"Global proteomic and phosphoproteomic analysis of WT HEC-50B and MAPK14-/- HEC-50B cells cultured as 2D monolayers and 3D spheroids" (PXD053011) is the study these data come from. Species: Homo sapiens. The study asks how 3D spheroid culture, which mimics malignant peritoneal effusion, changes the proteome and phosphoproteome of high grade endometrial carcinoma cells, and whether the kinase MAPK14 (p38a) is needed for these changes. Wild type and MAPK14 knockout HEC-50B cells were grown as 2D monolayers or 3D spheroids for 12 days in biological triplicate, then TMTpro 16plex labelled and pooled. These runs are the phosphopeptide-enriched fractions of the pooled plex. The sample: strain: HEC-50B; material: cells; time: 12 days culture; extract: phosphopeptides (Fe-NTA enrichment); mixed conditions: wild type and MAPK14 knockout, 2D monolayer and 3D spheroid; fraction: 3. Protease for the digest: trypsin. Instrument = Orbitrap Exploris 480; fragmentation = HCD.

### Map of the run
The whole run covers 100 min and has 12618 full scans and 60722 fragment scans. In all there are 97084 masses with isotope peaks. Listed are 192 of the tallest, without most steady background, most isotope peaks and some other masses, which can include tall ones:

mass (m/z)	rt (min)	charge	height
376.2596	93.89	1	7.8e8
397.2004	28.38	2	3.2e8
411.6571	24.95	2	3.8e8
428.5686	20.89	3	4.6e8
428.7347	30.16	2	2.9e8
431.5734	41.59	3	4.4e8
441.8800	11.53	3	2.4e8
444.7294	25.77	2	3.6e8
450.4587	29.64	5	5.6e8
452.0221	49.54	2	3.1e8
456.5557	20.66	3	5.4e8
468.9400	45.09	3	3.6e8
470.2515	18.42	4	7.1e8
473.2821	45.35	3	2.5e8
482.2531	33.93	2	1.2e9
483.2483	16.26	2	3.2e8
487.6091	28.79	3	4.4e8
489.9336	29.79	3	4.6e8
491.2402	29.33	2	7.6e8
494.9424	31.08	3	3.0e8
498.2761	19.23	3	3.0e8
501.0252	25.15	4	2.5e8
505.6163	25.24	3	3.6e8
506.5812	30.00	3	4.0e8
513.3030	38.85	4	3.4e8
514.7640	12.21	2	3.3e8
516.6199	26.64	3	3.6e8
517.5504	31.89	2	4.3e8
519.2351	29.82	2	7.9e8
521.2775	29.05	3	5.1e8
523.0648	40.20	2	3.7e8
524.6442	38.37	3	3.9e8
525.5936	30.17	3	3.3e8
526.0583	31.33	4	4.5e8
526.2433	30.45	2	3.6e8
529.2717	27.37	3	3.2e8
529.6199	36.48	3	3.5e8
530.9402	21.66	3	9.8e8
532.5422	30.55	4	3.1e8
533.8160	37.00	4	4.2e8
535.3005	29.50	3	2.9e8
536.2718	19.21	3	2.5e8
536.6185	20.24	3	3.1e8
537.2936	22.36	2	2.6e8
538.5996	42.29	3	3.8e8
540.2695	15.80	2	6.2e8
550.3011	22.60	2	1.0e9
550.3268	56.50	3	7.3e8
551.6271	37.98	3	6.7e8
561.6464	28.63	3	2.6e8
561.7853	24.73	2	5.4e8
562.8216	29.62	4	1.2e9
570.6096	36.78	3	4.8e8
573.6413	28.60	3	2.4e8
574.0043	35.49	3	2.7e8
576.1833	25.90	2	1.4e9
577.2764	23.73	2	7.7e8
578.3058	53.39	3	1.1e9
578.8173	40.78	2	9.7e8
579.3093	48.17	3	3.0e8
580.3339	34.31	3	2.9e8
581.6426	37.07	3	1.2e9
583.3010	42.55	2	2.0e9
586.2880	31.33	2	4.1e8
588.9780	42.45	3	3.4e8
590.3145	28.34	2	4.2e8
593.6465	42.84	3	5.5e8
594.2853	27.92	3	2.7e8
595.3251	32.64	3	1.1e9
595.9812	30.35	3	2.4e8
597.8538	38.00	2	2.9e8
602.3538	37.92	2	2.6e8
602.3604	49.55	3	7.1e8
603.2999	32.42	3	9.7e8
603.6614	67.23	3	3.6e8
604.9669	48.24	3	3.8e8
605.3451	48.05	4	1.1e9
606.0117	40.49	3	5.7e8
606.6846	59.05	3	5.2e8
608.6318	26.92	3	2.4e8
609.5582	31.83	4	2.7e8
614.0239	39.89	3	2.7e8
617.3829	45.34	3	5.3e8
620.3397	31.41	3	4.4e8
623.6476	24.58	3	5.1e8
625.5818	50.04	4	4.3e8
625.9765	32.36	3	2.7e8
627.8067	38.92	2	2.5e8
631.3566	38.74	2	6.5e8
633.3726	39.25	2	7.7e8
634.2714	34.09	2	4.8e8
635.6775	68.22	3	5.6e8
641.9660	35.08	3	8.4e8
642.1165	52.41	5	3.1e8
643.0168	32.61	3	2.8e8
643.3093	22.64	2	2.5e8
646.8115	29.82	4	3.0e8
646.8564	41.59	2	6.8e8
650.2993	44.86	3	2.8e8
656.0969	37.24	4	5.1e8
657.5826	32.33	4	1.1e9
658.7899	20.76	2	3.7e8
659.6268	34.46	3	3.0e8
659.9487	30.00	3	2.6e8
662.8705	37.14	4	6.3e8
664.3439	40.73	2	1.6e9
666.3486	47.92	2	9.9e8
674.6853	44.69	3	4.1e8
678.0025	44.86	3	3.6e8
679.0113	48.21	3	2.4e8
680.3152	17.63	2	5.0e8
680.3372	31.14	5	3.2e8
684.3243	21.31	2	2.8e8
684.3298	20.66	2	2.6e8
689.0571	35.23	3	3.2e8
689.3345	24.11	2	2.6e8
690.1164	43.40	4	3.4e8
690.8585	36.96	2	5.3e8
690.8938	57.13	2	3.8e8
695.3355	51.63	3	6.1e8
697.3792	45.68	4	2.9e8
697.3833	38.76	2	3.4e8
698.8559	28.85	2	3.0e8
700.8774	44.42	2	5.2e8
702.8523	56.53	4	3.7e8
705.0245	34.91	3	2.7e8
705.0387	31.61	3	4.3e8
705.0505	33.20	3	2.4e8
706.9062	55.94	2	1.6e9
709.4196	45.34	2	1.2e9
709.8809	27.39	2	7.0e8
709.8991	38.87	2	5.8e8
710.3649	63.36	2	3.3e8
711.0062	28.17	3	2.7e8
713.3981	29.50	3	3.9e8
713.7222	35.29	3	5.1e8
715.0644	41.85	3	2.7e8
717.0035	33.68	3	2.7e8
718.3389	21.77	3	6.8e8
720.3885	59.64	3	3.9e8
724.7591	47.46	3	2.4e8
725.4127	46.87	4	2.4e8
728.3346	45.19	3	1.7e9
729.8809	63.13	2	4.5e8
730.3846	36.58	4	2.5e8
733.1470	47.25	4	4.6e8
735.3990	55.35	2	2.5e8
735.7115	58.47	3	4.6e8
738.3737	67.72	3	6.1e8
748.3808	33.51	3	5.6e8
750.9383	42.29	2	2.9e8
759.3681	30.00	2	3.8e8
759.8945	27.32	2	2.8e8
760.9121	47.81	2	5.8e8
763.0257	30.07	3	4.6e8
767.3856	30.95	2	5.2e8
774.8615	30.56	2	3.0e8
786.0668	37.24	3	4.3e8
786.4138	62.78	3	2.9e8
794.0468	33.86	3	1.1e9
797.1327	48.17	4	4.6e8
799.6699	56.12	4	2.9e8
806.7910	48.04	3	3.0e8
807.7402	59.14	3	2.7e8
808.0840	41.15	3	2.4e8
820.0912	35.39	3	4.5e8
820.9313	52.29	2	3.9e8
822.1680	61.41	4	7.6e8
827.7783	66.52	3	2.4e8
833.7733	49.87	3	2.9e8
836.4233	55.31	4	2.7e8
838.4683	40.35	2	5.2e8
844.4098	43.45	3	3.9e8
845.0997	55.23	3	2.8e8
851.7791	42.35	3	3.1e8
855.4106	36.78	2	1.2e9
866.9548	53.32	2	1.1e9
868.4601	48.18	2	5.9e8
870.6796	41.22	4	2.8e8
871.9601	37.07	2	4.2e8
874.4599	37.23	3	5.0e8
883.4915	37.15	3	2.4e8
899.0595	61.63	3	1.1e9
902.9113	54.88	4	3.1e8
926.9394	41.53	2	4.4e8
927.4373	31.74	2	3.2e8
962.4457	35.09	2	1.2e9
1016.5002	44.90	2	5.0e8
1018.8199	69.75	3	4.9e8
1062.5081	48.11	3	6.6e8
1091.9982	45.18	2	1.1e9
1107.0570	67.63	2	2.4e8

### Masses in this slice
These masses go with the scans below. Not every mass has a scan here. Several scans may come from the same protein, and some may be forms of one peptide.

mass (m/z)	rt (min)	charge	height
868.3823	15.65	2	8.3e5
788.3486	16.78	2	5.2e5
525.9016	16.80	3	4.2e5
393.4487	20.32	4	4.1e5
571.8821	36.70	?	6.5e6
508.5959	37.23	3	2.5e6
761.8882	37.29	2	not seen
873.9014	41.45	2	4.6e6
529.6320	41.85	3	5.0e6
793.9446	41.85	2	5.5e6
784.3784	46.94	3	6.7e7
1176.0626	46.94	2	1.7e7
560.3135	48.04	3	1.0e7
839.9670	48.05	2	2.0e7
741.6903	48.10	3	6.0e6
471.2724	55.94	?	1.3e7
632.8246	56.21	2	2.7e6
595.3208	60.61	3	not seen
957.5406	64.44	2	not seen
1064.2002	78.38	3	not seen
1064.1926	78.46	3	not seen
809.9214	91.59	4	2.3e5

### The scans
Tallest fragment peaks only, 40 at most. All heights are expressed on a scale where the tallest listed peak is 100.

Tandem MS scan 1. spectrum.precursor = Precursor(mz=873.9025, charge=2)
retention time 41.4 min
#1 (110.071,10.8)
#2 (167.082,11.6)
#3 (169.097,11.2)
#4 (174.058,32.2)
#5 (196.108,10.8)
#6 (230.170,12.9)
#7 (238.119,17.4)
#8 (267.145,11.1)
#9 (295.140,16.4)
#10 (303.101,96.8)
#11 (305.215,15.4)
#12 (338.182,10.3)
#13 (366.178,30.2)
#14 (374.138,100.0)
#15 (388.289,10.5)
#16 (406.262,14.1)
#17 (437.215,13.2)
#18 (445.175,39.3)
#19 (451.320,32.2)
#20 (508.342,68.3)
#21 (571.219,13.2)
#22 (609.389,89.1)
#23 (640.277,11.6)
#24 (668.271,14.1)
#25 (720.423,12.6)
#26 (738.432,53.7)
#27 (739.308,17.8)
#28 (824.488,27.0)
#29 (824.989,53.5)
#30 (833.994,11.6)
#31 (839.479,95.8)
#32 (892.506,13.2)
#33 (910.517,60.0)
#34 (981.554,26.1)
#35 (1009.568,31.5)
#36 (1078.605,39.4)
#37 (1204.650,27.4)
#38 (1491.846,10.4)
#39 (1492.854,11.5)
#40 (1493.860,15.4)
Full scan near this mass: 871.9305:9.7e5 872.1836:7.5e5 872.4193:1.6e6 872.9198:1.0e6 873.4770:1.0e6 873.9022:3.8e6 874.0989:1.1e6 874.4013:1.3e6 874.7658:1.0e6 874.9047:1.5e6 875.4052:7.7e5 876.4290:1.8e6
Fragment ions:
m/z 451.320: y1
m/z 508.342: y2
m/z 609.389: y3
m/z 738.432: y4
m/z 839.479: y5
m/z 910.517: y6
m/z 981.554: y7
m/z 1078.605: y8
m/z 174.058: b1
m/z 303.101: b2
m/z 374.138: b3
m/z 445.175: b4
m/z 720.423: y4-H2O
m/z 892.506: y6-H2O
m/z 1204.650: y10-H3PO4
m/z 571.219: b6-H3PO4
m/z 668.271: b7-H3PO4
m/z 739.308: b8-H3PO4
m/z 169.097: internal PA
m/z 305.215: intact tag
Rank 1: [Acetyl]-MEAAGS[Phospho]PAATETGK[TMTpro]
P(correct): 0.99
Could also be: -
Source protein: Partner of Y14 and mago (PYM1, Q9BRP8)

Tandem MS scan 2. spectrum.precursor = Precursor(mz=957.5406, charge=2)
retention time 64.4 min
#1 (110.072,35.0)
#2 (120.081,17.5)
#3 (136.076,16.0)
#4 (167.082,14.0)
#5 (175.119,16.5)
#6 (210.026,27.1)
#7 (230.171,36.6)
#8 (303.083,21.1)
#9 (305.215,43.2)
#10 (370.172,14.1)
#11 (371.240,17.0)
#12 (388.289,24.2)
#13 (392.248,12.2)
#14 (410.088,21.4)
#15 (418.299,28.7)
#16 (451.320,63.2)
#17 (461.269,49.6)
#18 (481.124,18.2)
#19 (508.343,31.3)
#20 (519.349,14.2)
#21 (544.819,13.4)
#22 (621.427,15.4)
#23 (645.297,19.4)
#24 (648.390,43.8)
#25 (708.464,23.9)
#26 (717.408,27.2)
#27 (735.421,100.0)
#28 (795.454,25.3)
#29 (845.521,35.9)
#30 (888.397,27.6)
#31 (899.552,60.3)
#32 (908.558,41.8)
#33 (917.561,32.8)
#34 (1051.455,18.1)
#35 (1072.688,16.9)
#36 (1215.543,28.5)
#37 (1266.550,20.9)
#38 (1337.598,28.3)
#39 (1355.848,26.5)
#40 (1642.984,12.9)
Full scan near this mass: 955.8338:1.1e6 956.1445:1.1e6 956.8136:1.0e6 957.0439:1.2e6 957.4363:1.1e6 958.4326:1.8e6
Fragment ions:
m/z 451.320: y1
m/z 508.343: y2
m/z 621.427: y3
m/z 708.464: y4
m/z 845.521: y5
m/z 392.248: b1
m/z 461.269: b2-H3PO4
m/z 110.072: immonium H
m/z 305.215: intact tag
Rank 1: [TMTpro]-SS[Phospho]PSVLIHSLGK[TMTpro] picked at isotope +1
P(correct): 0.85
Could also be: [TMTpro]-SSPS[Phospho]VLIHSLGK[TMTpro] picked at isotope +1 (0.10)
Source protein: Ankycorbin (RAI14, Q9P0K7)

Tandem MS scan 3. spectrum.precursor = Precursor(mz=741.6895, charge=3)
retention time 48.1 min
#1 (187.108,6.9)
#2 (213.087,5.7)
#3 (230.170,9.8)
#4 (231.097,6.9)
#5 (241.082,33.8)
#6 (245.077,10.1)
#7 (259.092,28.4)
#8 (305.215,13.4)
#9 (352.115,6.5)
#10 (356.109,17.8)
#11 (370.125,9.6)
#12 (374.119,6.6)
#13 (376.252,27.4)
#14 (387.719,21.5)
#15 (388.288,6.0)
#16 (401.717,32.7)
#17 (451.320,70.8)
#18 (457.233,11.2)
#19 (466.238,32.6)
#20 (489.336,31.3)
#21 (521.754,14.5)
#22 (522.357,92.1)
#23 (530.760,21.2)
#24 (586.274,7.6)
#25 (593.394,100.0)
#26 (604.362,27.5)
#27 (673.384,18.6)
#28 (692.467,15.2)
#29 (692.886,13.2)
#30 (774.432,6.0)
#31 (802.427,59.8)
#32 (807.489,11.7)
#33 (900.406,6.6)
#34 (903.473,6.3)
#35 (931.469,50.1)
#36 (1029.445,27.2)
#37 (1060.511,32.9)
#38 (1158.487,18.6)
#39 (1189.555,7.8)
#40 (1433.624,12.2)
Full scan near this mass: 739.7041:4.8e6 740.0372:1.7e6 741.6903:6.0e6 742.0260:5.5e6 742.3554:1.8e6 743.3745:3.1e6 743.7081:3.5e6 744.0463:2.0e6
Fragment ions:
m/z 451.320: y1
m/z 522.357: y2
m/z 593.394: y3
m/z 692.467: y4
m/z 807.489: y5
m/z 376.252: b1
m/z 489.336: b2
m/z 604.362: b3
m/z 900.406: b5
m/z 1029.445: b6
m/z 1158.487: b7
m/z 673.384: b4-H3PO4
m/z 802.427: b5-H3PO4
m/z 931.469: b6-H3PO4
m/z 1060.511: b7-H3PO4
m/z 1189.555: b8-H3PO4
m/z 1433.624: b10-H3PO4
m/z 231.097: internal EE-CO
m/z 241.082: internal EE-H2O
m/z 245.077: internal ED
m/z 259.092: internal EE
m/z 356.109: internal EED-H2O
m/z 374.119: internal EED
m/z 305.215: intact tag
Rank 1: [TMTpro]-ALDS[Phospho]EEEEEDVAAK[TMTpro]
P(correct): 0.99
Could also be: -
Source protein: Reticulophagy regulator 2 (RETREG2, Q8NC44)

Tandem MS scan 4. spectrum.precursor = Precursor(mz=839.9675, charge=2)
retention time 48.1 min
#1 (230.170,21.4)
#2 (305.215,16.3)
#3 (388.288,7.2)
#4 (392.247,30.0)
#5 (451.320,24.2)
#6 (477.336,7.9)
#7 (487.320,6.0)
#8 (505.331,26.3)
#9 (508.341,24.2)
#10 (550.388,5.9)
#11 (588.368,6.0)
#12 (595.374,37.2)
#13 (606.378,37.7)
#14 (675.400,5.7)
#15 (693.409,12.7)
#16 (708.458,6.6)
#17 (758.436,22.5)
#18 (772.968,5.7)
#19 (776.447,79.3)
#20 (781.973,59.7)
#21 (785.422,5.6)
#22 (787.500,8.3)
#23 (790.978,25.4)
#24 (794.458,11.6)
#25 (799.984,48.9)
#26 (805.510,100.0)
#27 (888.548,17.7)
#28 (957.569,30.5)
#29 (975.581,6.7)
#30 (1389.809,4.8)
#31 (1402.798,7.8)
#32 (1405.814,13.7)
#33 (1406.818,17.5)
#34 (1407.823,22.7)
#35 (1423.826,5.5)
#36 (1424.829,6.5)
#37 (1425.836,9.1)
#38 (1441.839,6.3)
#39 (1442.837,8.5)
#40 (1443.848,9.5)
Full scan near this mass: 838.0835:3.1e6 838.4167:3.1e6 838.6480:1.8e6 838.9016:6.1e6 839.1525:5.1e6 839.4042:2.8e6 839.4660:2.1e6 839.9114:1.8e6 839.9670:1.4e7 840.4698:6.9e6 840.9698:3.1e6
Fragment ions:
m/z 451.320: y1
m/z 508.341: y2
m/z 595.374: y3
m/z 708.458: y4
m/z 805.510: y5
m/z 392.247: b1
m/z 505.331: b2
m/z 606.378: b3
m/z 693.409: b4
m/z 787.500: y5-H2O
m/z 888.548: y6-H3PO4
m/z 975.581: y7-H3PO4
m/z 487.320: b2-H2O
m/z 588.368: b3-H2O
m/z 675.400: b4-H2O
m/z 776.447: b5-H3PO4
m/z 477.336: a2
m/z 790.978: precursor-H3PO4++
m/z 305.215: intact tag
Rank 1: [TMTpro]-SITST[Phospho]PLSGK[TMTpro]
P(correct): 0.99
Could also be: -
Source protein: Ankycorbin (RAI14, Q9P0K7)

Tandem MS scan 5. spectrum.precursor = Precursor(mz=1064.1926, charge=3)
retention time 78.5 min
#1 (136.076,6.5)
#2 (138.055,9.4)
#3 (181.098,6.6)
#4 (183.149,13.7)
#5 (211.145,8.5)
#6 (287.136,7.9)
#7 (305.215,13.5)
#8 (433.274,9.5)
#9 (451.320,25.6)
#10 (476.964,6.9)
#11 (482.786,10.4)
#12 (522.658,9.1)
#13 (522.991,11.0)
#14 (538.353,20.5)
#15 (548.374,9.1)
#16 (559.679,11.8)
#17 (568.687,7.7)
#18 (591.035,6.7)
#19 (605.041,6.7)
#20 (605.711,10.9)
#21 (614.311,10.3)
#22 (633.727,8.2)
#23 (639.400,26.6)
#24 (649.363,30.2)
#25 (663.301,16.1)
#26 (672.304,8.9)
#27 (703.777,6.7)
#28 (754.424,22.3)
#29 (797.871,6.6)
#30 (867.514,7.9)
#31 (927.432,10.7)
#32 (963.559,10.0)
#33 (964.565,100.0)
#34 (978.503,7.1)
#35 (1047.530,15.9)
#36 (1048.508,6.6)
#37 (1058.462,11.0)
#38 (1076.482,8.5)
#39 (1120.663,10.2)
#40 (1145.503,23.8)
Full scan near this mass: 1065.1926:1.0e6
Fragment ions:
m/z 451.320: y1
m/z 538.353: y2
m/z 639.400: y3
m/z 754.424: y4
m/z 867.514: y5
m/z 964.565: y6
m/z 482.786: y6++
m/z 1120.663: y8
m/z 433.274: b1
m/z 1076.482: b6
m/z 649.363: b3-H3PO4
m/z 927.432: b5-H2O
m/z 978.503: b6-H3PO4
m/z 1058.462: b6-H2O
m/z 1145.503: b7-H3PO4
m/z 183.149: internal PL-CO
m/z 211.145: internal PL
m/z 287.136: internal TQG
m/z 305.215: intact tag
Rank 1: [TMTpro]-QFS[Phospho]PTMS[Phospho]PTLSSITQGVPLDTSK[TMTpro]
P(correct): 0.95
Could also be: -
Source protein: CREB-regulated transcription coactivator 2 (CRTC2, Q53ET0)

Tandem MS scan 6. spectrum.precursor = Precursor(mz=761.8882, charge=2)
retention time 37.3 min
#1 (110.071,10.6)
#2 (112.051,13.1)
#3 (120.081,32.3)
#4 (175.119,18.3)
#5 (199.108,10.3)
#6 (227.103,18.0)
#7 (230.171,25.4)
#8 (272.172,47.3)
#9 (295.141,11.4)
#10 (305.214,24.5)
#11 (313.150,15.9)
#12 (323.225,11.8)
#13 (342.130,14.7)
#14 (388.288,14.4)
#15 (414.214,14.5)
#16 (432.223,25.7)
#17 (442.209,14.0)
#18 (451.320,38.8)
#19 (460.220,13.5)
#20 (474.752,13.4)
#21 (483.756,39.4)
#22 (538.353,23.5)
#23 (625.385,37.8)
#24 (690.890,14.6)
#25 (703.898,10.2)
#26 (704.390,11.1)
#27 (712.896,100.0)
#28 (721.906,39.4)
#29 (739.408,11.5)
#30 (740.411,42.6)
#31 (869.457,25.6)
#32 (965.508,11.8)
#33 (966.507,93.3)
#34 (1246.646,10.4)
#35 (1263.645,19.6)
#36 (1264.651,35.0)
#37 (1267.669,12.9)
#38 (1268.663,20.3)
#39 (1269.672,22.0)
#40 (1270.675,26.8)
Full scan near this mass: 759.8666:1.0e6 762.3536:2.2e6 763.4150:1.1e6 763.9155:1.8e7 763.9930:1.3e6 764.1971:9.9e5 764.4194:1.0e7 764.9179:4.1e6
Fragment ions:
m/z 175.119: y1
m/z 272.172: y2
m/z 869.457: b5
m/z 712.896: precursor-H3PO4++
m/z 110.071: immonium H
m/z 305.214: intact tag
Rank 1: [TMTpro]-GLLS[Phospho]NHTGSPR
P(correct): 0.45
Could also be: [TMTpro]-GLLSNHTGS[Phospho]PR (0.40); other (0.15)
Source protein: Chromatin assembly factor 1 subunit A (CHAF1A, Q13111)

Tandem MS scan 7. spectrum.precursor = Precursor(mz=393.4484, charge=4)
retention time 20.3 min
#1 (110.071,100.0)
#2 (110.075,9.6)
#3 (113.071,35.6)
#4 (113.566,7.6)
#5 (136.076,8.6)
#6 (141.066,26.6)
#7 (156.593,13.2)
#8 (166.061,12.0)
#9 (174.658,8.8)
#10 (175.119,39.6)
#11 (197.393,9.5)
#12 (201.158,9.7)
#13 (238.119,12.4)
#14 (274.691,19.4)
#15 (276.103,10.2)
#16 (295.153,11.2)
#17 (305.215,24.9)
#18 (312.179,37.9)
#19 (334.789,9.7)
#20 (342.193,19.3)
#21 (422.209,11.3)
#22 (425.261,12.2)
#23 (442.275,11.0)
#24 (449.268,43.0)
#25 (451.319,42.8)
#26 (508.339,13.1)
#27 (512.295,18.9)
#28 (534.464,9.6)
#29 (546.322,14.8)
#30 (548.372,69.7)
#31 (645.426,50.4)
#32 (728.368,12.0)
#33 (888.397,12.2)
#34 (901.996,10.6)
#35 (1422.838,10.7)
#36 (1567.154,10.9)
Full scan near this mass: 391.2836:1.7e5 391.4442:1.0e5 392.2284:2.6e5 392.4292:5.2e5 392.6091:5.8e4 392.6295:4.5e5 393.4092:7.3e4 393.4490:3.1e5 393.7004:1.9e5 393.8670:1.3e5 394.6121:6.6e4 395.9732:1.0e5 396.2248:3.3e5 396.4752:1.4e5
Fragment ions:
m/z 175.119: y1
m/z 312.179: y2
m/z 156.593: y2++
m/z 425.261: y3
m/z 512.295: y4
m/z 728.368: y6
m/z 888.397: y7
m/z 449.268: b2
m/z 546.322: b3
m/z 342.193: b4++
m/z 422.209: b5++
m/z 295.153: y2-NH3
m/z 110.071: immonium H
m/z 305.215: intact tag
Rank 1: [TMTpro]-SGPHC[Carbamidomethyl]SESIHR
P(correct): 0.99
Could also be: -
Source protein: Lysosomal Pro-X carboxypeptidase (PRCP, P42785)

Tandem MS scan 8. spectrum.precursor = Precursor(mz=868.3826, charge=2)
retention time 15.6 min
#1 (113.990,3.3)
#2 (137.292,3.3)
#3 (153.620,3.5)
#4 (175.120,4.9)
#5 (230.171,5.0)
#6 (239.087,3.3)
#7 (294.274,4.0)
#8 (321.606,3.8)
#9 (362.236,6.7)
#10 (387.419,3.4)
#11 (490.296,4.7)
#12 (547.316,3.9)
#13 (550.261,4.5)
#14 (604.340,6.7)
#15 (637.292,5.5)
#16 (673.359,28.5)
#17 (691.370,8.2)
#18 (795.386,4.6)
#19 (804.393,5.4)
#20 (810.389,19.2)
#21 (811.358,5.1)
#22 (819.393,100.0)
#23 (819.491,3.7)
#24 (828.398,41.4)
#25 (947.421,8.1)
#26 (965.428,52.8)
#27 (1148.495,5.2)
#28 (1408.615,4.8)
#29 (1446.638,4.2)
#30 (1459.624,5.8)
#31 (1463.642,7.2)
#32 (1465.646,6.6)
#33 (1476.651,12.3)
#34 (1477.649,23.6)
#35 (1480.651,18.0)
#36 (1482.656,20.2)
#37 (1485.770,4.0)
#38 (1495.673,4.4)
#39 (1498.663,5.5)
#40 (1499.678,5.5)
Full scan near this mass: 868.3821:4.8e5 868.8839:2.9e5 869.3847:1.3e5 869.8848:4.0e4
Fragment ions:
m/z 175.120: y1
m/z 550.261: y6
m/z 637.292: y7
m/z 811.358: y9
m/z 965.428: y11
m/z 362.236: b1
m/z 490.296: b3
m/z 547.316: b4
m/z 604.340: b5
m/z 947.421: y11-H2O
m/z 1148.495: y14-H3PO4
m/z 673.359: b6-H3PO4
m/z 819.393: precursor-H3PO4++
Rank 1: [TMTpro]-GGAGGS[Phospho]PGSSSGSGSSR
P(correct): 0.98
Could also be: -
Source protein: Protein phosphatase 1 regulatory subunit 14C (PPP1R14C, Q8TAE6)

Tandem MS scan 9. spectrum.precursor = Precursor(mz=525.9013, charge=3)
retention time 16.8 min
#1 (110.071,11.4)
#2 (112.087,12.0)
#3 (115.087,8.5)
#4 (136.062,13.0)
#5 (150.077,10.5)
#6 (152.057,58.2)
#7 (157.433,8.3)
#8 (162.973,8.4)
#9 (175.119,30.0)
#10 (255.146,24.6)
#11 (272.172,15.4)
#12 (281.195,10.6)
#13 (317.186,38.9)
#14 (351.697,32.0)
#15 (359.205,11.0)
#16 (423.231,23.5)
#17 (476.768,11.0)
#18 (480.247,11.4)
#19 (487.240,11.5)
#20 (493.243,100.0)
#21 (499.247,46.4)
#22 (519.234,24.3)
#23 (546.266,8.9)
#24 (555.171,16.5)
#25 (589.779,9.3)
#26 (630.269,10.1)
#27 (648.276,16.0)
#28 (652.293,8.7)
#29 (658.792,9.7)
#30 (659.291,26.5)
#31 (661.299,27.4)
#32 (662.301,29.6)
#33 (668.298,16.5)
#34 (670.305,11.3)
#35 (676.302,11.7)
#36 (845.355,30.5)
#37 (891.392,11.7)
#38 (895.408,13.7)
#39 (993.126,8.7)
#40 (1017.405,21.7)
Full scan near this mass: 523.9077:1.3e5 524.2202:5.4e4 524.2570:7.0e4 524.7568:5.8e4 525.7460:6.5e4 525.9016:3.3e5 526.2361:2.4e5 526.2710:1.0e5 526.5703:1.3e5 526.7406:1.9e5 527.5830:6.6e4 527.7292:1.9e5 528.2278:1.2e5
Fragment ions:
m/z 175.119: y1
m/z 272.172: y2
m/z 359.205: y3
m/z 519.234: y4
m/z 648.276: y5
m/z 317.186: b3++
m/z 255.146: y2-NH3
m/z 630.269: y5-H2O
m/z 845.355: y7-H3PO4
m/z 1017.405: y9-H3PO4
m/z 351.697: b4-H3PO4++
m/z 480.247: b6-H3PO4++
m/z 493.243: precursor-H3PO4+++
m/z 112.087: immonium R-NH3
Rank 1: [TMTpro]-RGDS[Phospho]QEC[Carbamidomethyl]SPR
P(correct): 0.99
Could also be: -
Source protein: Chromatin assembly factor 1 subunit A (CHAF1A, Q13111)

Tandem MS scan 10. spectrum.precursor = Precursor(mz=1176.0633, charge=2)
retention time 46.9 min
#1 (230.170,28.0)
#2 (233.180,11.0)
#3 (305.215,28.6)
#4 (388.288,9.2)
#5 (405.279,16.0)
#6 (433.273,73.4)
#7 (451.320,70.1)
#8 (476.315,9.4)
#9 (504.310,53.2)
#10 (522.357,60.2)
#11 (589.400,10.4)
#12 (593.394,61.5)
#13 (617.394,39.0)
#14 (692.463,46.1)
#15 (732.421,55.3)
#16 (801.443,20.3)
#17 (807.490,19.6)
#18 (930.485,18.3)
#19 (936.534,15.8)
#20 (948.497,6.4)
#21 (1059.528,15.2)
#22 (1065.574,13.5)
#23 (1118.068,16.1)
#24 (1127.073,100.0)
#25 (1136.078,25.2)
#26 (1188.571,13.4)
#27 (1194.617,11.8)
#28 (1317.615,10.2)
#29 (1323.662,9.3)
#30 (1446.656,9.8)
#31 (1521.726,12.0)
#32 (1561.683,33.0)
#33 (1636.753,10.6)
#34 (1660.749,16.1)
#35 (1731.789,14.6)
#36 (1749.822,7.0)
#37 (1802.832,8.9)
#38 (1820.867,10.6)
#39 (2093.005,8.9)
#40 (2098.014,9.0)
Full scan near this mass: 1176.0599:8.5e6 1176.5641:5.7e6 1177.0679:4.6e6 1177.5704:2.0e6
Against scan 3, the neutral mass is about 128.07 Da heavier. The peaks in common include that scan's y1, y2, y3, y4 and y5. Moved by the same mass: scan 3's b1 to 504.310 (b2 here), b2 to 617.394 (b3 here), b3 to 732.421 (b4 here).
Fragment ions:
m/z 451.320: y1
m/z 522.357: y2
m/z 593.394: y3
m/z 692.463: y4
m/z 807.490: y5
m/z 936.534: y6
m/z 1065.574: y7
m/z 1194.617: y8
m/z 1323.662: y9
m/z 433.273: b1
m/z 504.310: b2
m/z 617.394: b3
m/z 732.421: b4
m/z 1521.726: y11-H3PO4
m/z 1636.753: y12-H3PO4
m/z 1749.822: y13-H3PO4
m/z 1820.867: y14-H3PO4
m/z 801.443: b5-H3PO4
m/z 930.485: b6-H3PO4
m/z 1059.528: b7-H3PO4
m/z 1188.571: b8-H3PO4
m/z 1317.615: b9-H3PO4
m/z 1446.656: b10-H3PO4
m/z 1561.683: b11-H3PO4
m/z 1660.749: b12-H3PO4
m/z 1731.789: b13-H3PO4
m/z 1802.832: b14-H3PO4
m/z 405.279: a1
m/z 476.315: a2
m/z 589.400: a3
m/z 1127.073: precursor-H3PO4++
m/z 305.215: intact tag
Rank 1: [TMTpro]-QALDS[Phospho]EEEEEDVAAK[TMTpro]
P(correct): 0.99
Could also be: -
Source protein: Reticulophagy regulator 2 (RETREG2, Q8NC44)

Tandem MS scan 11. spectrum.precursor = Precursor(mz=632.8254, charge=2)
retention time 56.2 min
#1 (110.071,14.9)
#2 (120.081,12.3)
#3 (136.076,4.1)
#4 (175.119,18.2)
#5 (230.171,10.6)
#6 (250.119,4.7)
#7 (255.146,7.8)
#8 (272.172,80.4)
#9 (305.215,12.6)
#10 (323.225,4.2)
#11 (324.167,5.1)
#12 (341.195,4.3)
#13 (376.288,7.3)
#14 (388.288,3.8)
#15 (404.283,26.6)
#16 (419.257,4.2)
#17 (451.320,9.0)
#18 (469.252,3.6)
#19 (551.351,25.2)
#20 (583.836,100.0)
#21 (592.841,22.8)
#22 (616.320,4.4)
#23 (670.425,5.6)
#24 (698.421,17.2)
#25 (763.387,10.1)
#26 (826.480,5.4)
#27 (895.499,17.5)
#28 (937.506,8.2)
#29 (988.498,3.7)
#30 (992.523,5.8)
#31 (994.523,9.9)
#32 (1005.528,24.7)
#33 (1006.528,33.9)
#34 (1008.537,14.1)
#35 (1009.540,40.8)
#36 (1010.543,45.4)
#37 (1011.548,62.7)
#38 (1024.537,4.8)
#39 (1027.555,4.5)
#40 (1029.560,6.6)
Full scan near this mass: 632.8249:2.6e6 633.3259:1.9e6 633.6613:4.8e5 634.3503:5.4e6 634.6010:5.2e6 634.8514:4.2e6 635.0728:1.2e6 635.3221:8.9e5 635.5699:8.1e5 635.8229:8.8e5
Fragment ions:
m/z 175.119: y1
m/z 272.172: y2
m/z 404.283: b1
m/z 551.351: b2
m/z 698.421: b3
m/z 826.480: b4
m/z 255.146: y2-NH3
m/z 341.195: y3-H3PO4
m/z 469.252: y4-H3PO4
m/z 616.320: y5-H3PO4
m/z 763.387: y6-H3PO4
m/z 895.499: b5-H3PO4
m/z 376.288: a1
m/z 670.425: a3
m/z 583.836: precursor-H3PO4++
m/z 120.081: immonium F
m/z 305.215: intact tag
Rank 1: [TMTpro]-VFFQS[Phospho]PR
P(correct): 0.99
Could also be: -
Source protein: Protein phosphatase 1 regulatory subunit 14C (PPP1R14C, Q8TAE6)

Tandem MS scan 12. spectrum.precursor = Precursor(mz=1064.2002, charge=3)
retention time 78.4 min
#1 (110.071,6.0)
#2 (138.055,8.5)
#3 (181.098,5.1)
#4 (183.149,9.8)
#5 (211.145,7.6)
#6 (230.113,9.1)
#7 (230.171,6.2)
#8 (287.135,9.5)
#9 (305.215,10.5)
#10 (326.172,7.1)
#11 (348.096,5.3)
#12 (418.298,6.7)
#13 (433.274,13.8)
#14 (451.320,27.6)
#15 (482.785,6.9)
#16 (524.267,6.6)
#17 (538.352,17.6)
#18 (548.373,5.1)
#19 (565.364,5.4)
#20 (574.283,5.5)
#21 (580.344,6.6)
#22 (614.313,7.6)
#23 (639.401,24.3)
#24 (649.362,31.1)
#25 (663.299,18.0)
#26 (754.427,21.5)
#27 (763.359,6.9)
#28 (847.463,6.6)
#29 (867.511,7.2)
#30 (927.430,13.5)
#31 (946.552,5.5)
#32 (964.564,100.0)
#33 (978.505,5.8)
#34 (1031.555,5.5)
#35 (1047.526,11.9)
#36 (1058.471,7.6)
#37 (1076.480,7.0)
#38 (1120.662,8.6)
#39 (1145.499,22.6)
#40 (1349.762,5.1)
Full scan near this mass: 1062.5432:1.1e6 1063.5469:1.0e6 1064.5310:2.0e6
Same precursor as scan 5 and at about the same time. Shared peaks include that scan's y1, y2, y3, y4, y5, y6, y6++ and y8.
Fragment ions:
m/z 451.320: y1
m/z 538.352: y2
m/z 639.401: y3
m/z 754.427: y4
m/z 867.511: y5
m/z 964.564: y6
m/z 482.785: y6++
m/z 1120.662: y8
m/z 1349.762: y10
m/z 433.274: b1
m/z 580.344: b2
m/z 1076.480: b6
m/z 946.552: y6-H2O
m/z 649.362: b3-H3PO4
m/z 847.463: b5-H3PO4
m/z 927.430: b5-H2O
m/z 978.505: b6-H3PO4
m/z 1058.471: b6-H2O
m/z 1145.499: b7-H3PO4
m/z 183.149: internal PL-CO
m/z 211.145: internal PL
m/z 230.113: internal TQ
m/z 287.135: internal TQG
m/z 326.172: internal PLD
m/z 305.215: intact tag
Rank 1: [TMTpro]-QFS[Phospho]PTMS[Phospho]PTLSSITQGVPLDTSK[TMTpro]
P(correct): 0.85
Could also be: other (0.15)
Source protein: CREB-regulated transcription coactivator 2 (CRTC2, Q53ET0)

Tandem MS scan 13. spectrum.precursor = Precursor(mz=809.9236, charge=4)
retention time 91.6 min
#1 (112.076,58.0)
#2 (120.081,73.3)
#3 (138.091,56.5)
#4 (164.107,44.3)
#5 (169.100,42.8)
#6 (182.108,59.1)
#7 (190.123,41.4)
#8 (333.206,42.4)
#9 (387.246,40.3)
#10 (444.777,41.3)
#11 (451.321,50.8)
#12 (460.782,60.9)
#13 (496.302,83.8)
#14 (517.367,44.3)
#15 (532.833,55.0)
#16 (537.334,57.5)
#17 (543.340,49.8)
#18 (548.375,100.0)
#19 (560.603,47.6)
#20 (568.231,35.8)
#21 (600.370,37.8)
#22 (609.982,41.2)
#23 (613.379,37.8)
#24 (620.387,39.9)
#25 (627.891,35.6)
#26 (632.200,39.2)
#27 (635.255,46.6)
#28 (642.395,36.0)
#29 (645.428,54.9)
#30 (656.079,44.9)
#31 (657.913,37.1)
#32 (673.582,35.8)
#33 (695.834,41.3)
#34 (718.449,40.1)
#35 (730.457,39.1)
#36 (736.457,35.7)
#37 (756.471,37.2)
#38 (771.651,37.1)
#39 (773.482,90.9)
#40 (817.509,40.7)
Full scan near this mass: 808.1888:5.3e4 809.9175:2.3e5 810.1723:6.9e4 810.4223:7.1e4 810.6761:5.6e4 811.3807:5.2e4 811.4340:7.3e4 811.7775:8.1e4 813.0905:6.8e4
Fragment ions:
m/z 451.321: y1
m/z 548.375: y2
m/z 517.367: b2
m/z 645.428: b3
m/z 773.482: b4
m/z 120.081: immonium F
Rank 1: [TMTpro]-VLQQFAAC[Carbamidomethyl]FLETLPAQEEQT[Phospho]PK[TMTpro]
P(correct): 0.55
Could also be: [TMTpro]-VLQQFAAC[Carbamidomethyl]FLET[Phospho]LPAQEEQTPK[TMTpro] (0.05); other (0.40)
Source protein: Chromatin assembly factor 1 subunit A (CHAF1A, Q13111), if the peptide is right

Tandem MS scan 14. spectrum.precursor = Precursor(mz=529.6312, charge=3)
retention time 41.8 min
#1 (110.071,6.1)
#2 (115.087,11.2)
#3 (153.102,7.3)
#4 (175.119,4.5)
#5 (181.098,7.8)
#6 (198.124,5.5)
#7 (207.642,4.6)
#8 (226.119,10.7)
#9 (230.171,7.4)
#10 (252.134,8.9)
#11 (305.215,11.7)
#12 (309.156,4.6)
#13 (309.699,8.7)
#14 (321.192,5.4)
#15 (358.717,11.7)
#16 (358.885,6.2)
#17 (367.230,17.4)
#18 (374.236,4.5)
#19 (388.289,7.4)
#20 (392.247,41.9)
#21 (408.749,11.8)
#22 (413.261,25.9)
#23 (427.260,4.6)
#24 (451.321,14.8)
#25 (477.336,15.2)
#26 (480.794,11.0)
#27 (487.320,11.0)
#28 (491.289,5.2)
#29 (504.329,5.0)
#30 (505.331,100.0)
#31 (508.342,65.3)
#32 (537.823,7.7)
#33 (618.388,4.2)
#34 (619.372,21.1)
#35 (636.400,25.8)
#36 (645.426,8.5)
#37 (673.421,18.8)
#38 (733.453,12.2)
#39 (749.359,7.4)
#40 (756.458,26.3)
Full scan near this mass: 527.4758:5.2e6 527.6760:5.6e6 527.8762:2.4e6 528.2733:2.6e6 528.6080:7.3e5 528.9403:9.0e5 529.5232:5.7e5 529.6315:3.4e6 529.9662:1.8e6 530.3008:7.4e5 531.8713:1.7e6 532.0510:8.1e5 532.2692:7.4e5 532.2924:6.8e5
Fragment ions:
m/z 451.321: y1
m/z 508.342: y2
m/z 636.400: y3
m/z 733.453: y4
m/z 367.230: y4++
m/z 392.247: b1
m/z 505.331: b2
m/z 673.421: b4
m/z 618.388: y3-H2O
m/z 619.372: y3-NH3
m/z 358.717: y4-NH3++
m/z 408.749: y5-H3PO4++
m/z 487.320: b2-H2O
m/z 756.458: b5-H3PO4
m/z 477.336: a2
m/z 645.426: a4
m/z 198.124: internal PQ-CO
m/z 226.119: internal PQ
m/z 305.215: intact tag
Rank 1: [TMTpro]-SLPAT[Phospho]PQGK[TMTpro]
P(correct): 0.99
Could also be: -
Source protein: Chromatin assembly factor 1 subunit A (CHAF1A, Q13111)

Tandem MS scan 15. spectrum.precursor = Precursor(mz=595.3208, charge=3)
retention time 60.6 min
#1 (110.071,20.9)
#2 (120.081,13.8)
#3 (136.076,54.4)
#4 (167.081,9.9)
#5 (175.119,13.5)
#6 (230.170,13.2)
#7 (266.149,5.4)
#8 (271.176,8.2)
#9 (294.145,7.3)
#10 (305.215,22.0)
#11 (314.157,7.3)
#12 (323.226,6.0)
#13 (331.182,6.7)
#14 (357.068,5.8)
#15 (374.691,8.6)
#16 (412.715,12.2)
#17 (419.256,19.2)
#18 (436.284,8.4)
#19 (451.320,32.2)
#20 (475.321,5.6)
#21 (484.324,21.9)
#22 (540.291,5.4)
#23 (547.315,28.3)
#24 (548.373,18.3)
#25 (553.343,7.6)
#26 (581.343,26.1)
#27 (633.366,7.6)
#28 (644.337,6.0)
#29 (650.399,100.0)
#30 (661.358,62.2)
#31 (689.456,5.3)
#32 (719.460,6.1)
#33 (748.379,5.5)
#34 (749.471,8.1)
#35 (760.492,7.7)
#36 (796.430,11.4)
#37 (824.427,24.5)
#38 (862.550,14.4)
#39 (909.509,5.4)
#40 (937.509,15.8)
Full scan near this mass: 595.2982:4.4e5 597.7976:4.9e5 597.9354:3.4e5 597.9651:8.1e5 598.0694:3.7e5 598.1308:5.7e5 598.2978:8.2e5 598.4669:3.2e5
Fragment ions:
m/z 175.119: y1
m/z 484.324: y4
m/z 748.379: y6
m/z 374.691: y6++
m/z 419.256: b1
m/z 547.315: b2
m/z 661.358: b3
m/z 824.427: b4
m/z 937.509: b5
m/z 271.176: y2-NH3
m/z 553.343: y5-H3PO4
m/z 650.399: y6-H3PO4
m/z 749.471: y7-H3PO4
m/z 862.550: y8-H3PO4
m/z 644.337: b3-NH3
m/z 633.366: a3
m/z 796.430: a4
m/z 909.509: a5
m/z 136.076: immonium Y
m/z 305.215: intact tag
Rank 1: [TMTpro]-NQNYLVPS[Phospho]PVLR
P(correct): 0.99
Could also be: -
Source protein: Zinc finger protein 639 (ZNF639, Q9UID6)

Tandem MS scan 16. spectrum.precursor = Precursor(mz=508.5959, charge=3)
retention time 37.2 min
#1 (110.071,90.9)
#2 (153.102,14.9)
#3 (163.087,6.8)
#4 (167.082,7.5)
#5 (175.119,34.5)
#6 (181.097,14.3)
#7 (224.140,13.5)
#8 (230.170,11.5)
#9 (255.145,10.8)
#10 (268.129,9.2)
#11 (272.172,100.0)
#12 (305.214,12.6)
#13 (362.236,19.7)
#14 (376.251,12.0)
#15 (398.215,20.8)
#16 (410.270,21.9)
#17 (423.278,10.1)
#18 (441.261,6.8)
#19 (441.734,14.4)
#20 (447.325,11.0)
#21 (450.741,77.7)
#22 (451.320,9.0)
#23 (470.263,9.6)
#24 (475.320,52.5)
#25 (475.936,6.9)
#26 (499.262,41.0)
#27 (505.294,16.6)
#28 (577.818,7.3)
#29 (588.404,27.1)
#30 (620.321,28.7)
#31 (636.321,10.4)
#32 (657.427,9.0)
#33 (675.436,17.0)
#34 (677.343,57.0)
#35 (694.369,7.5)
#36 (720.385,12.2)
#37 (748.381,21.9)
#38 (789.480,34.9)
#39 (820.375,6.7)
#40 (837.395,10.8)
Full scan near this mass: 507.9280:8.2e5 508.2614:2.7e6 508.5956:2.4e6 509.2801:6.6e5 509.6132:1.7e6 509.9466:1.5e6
Fragment ions:
m/z 175.119: y1
m/z 272.172: y2
m/z 362.236: b1
m/z 475.320: b2
m/z 588.404: b3
m/z 675.436: b4
m/z 789.480: b5
m/z 255.145: y2-NH3
m/z 398.215: y4-H3PO4
m/z 499.262: y5-H3PO4
m/z 636.321: y6-H3PO4
m/z 837.395: y8-H3PO4
m/z 657.427: b4-H2O
m/z 505.294: b7-H2O++
m/z 447.325: a2
m/z 110.071: immonium H
m/z 305.214: intact tag
Rank 1: [TMTpro]-GLLSNHTGS[Phospho]PR picked at isotope +1
P(correct): 0.98
Could also be: -
Source protein: Chromatin assembly factor 1 subunit A (CHAF1A, Q13111)

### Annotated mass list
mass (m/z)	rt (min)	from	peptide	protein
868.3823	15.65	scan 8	[TMTpro]-GGAGGS[Phospho]PGSSSGSGSSR	PPP1R14C
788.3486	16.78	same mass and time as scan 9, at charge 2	[TMTpro]-RGDS[Phospho]QEC[Carbamidomethyl]SPR	CHAF1A
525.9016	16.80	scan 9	[TMTpro]-RGDS[Phospho]QEC[Carbamidomethyl]SPR	CHAF1A
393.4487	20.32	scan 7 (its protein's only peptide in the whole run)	[TMTpro]-SGPHC[Carbamidomethyl]SESIHR	PRCP (rests on one peptide)
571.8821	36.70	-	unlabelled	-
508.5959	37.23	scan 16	[TMTpro]-GLLSNHTGS[Phospho]PR picked at isotope +1	CHAF1A
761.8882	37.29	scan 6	[TMTpro]-GLLS[Phospho]NHTGSPR (site uncertain)	CHAF1A
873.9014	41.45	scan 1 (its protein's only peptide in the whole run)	[Acetyl]-MEAAGS[Phospho]PAATETGK[TMTpro]	PYM1 (rests on one peptide)
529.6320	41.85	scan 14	[TMTpro]-SLPAT[Phospho]PQGK[TMTpro]	CHAF1A
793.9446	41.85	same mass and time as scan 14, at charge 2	[TMTpro]-SLPAT[Phospho]PQGK[TMTpro]	CHAF1A
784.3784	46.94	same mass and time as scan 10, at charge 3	[TMTpro]-QALDS[Phospho]EEEEEDVAAK[TMTpro]	RETREG2
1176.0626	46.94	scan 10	[TMTpro]-QALDS[Phospho]EEEEEDVAAK[TMTpro]	RETREG2
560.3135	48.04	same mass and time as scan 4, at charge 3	[TMTpro]-SITST[Phospho]PLSGK[TMTpro]	RAI14
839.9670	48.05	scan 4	[TMTpro]-SITST[Phospho]PLSGK[TMTpro]	RAI14
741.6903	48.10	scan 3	[TMTpro]-ALDS[Phospho]EEEEEDVAAK[TMTpro]	RETREG2
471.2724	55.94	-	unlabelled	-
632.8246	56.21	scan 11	[TMTpro]-VFFQS[Phospho]PR	PPP1R14C
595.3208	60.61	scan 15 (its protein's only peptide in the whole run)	[TMTpro]-NQNYLVPS[Phospho]PVLR	ZNF639 (rests on one peptide)
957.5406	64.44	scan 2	[TMTpro]-SS[Phospho]PSVLIHSLGK[TMTpro] picked at isotope +1 (site uncertain)	RAI14
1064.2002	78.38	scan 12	[TMTpro]-QFS[Phospho]PTMS[Phospho]PTLSSITQGVPLDTSK[TMTpro]	CRTC2
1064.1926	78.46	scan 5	[TMTpro]-QFS[Phospho]PTMS[Phospho]PTLSSITQGVPLDTSK[TMTpro]	CRTC2
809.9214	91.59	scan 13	[TMTpro]-VLQQFAAC[Carbamidomethyl]FLETLPAQEEQT[Phospho]PK[TMTpro] (uncertain)	CHAF1A, if the peptide is right

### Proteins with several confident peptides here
- Scans 2 and 4: 2 peptides of Ankycorbin (RAI14, Q9P0K7). These scans cover residues 293-302 and 411-422 of its 980 residues.
- Scans 3 and 10: 2 peptides of Reticulophagy regulator 2 (RETREG2, Q8NC44). These scans cover residues 381-395 of its 543 residues.
- Scans 6, 9, 14 and 16: 3 peptides of Chromatin assembly factor 1 subunit A (CHAF1A, Q13111). These scans cover residues 196-205, 255-263 and 764-774 of its 956 residues. Scan 13 may belong here too.
- Scans 8 and 11: 2 peptides of Protein phosphatase 1 regulatory subunit 14C (PPP1R14C, Q8TAE6). These scans cover residues 21-44 of its 165 residues.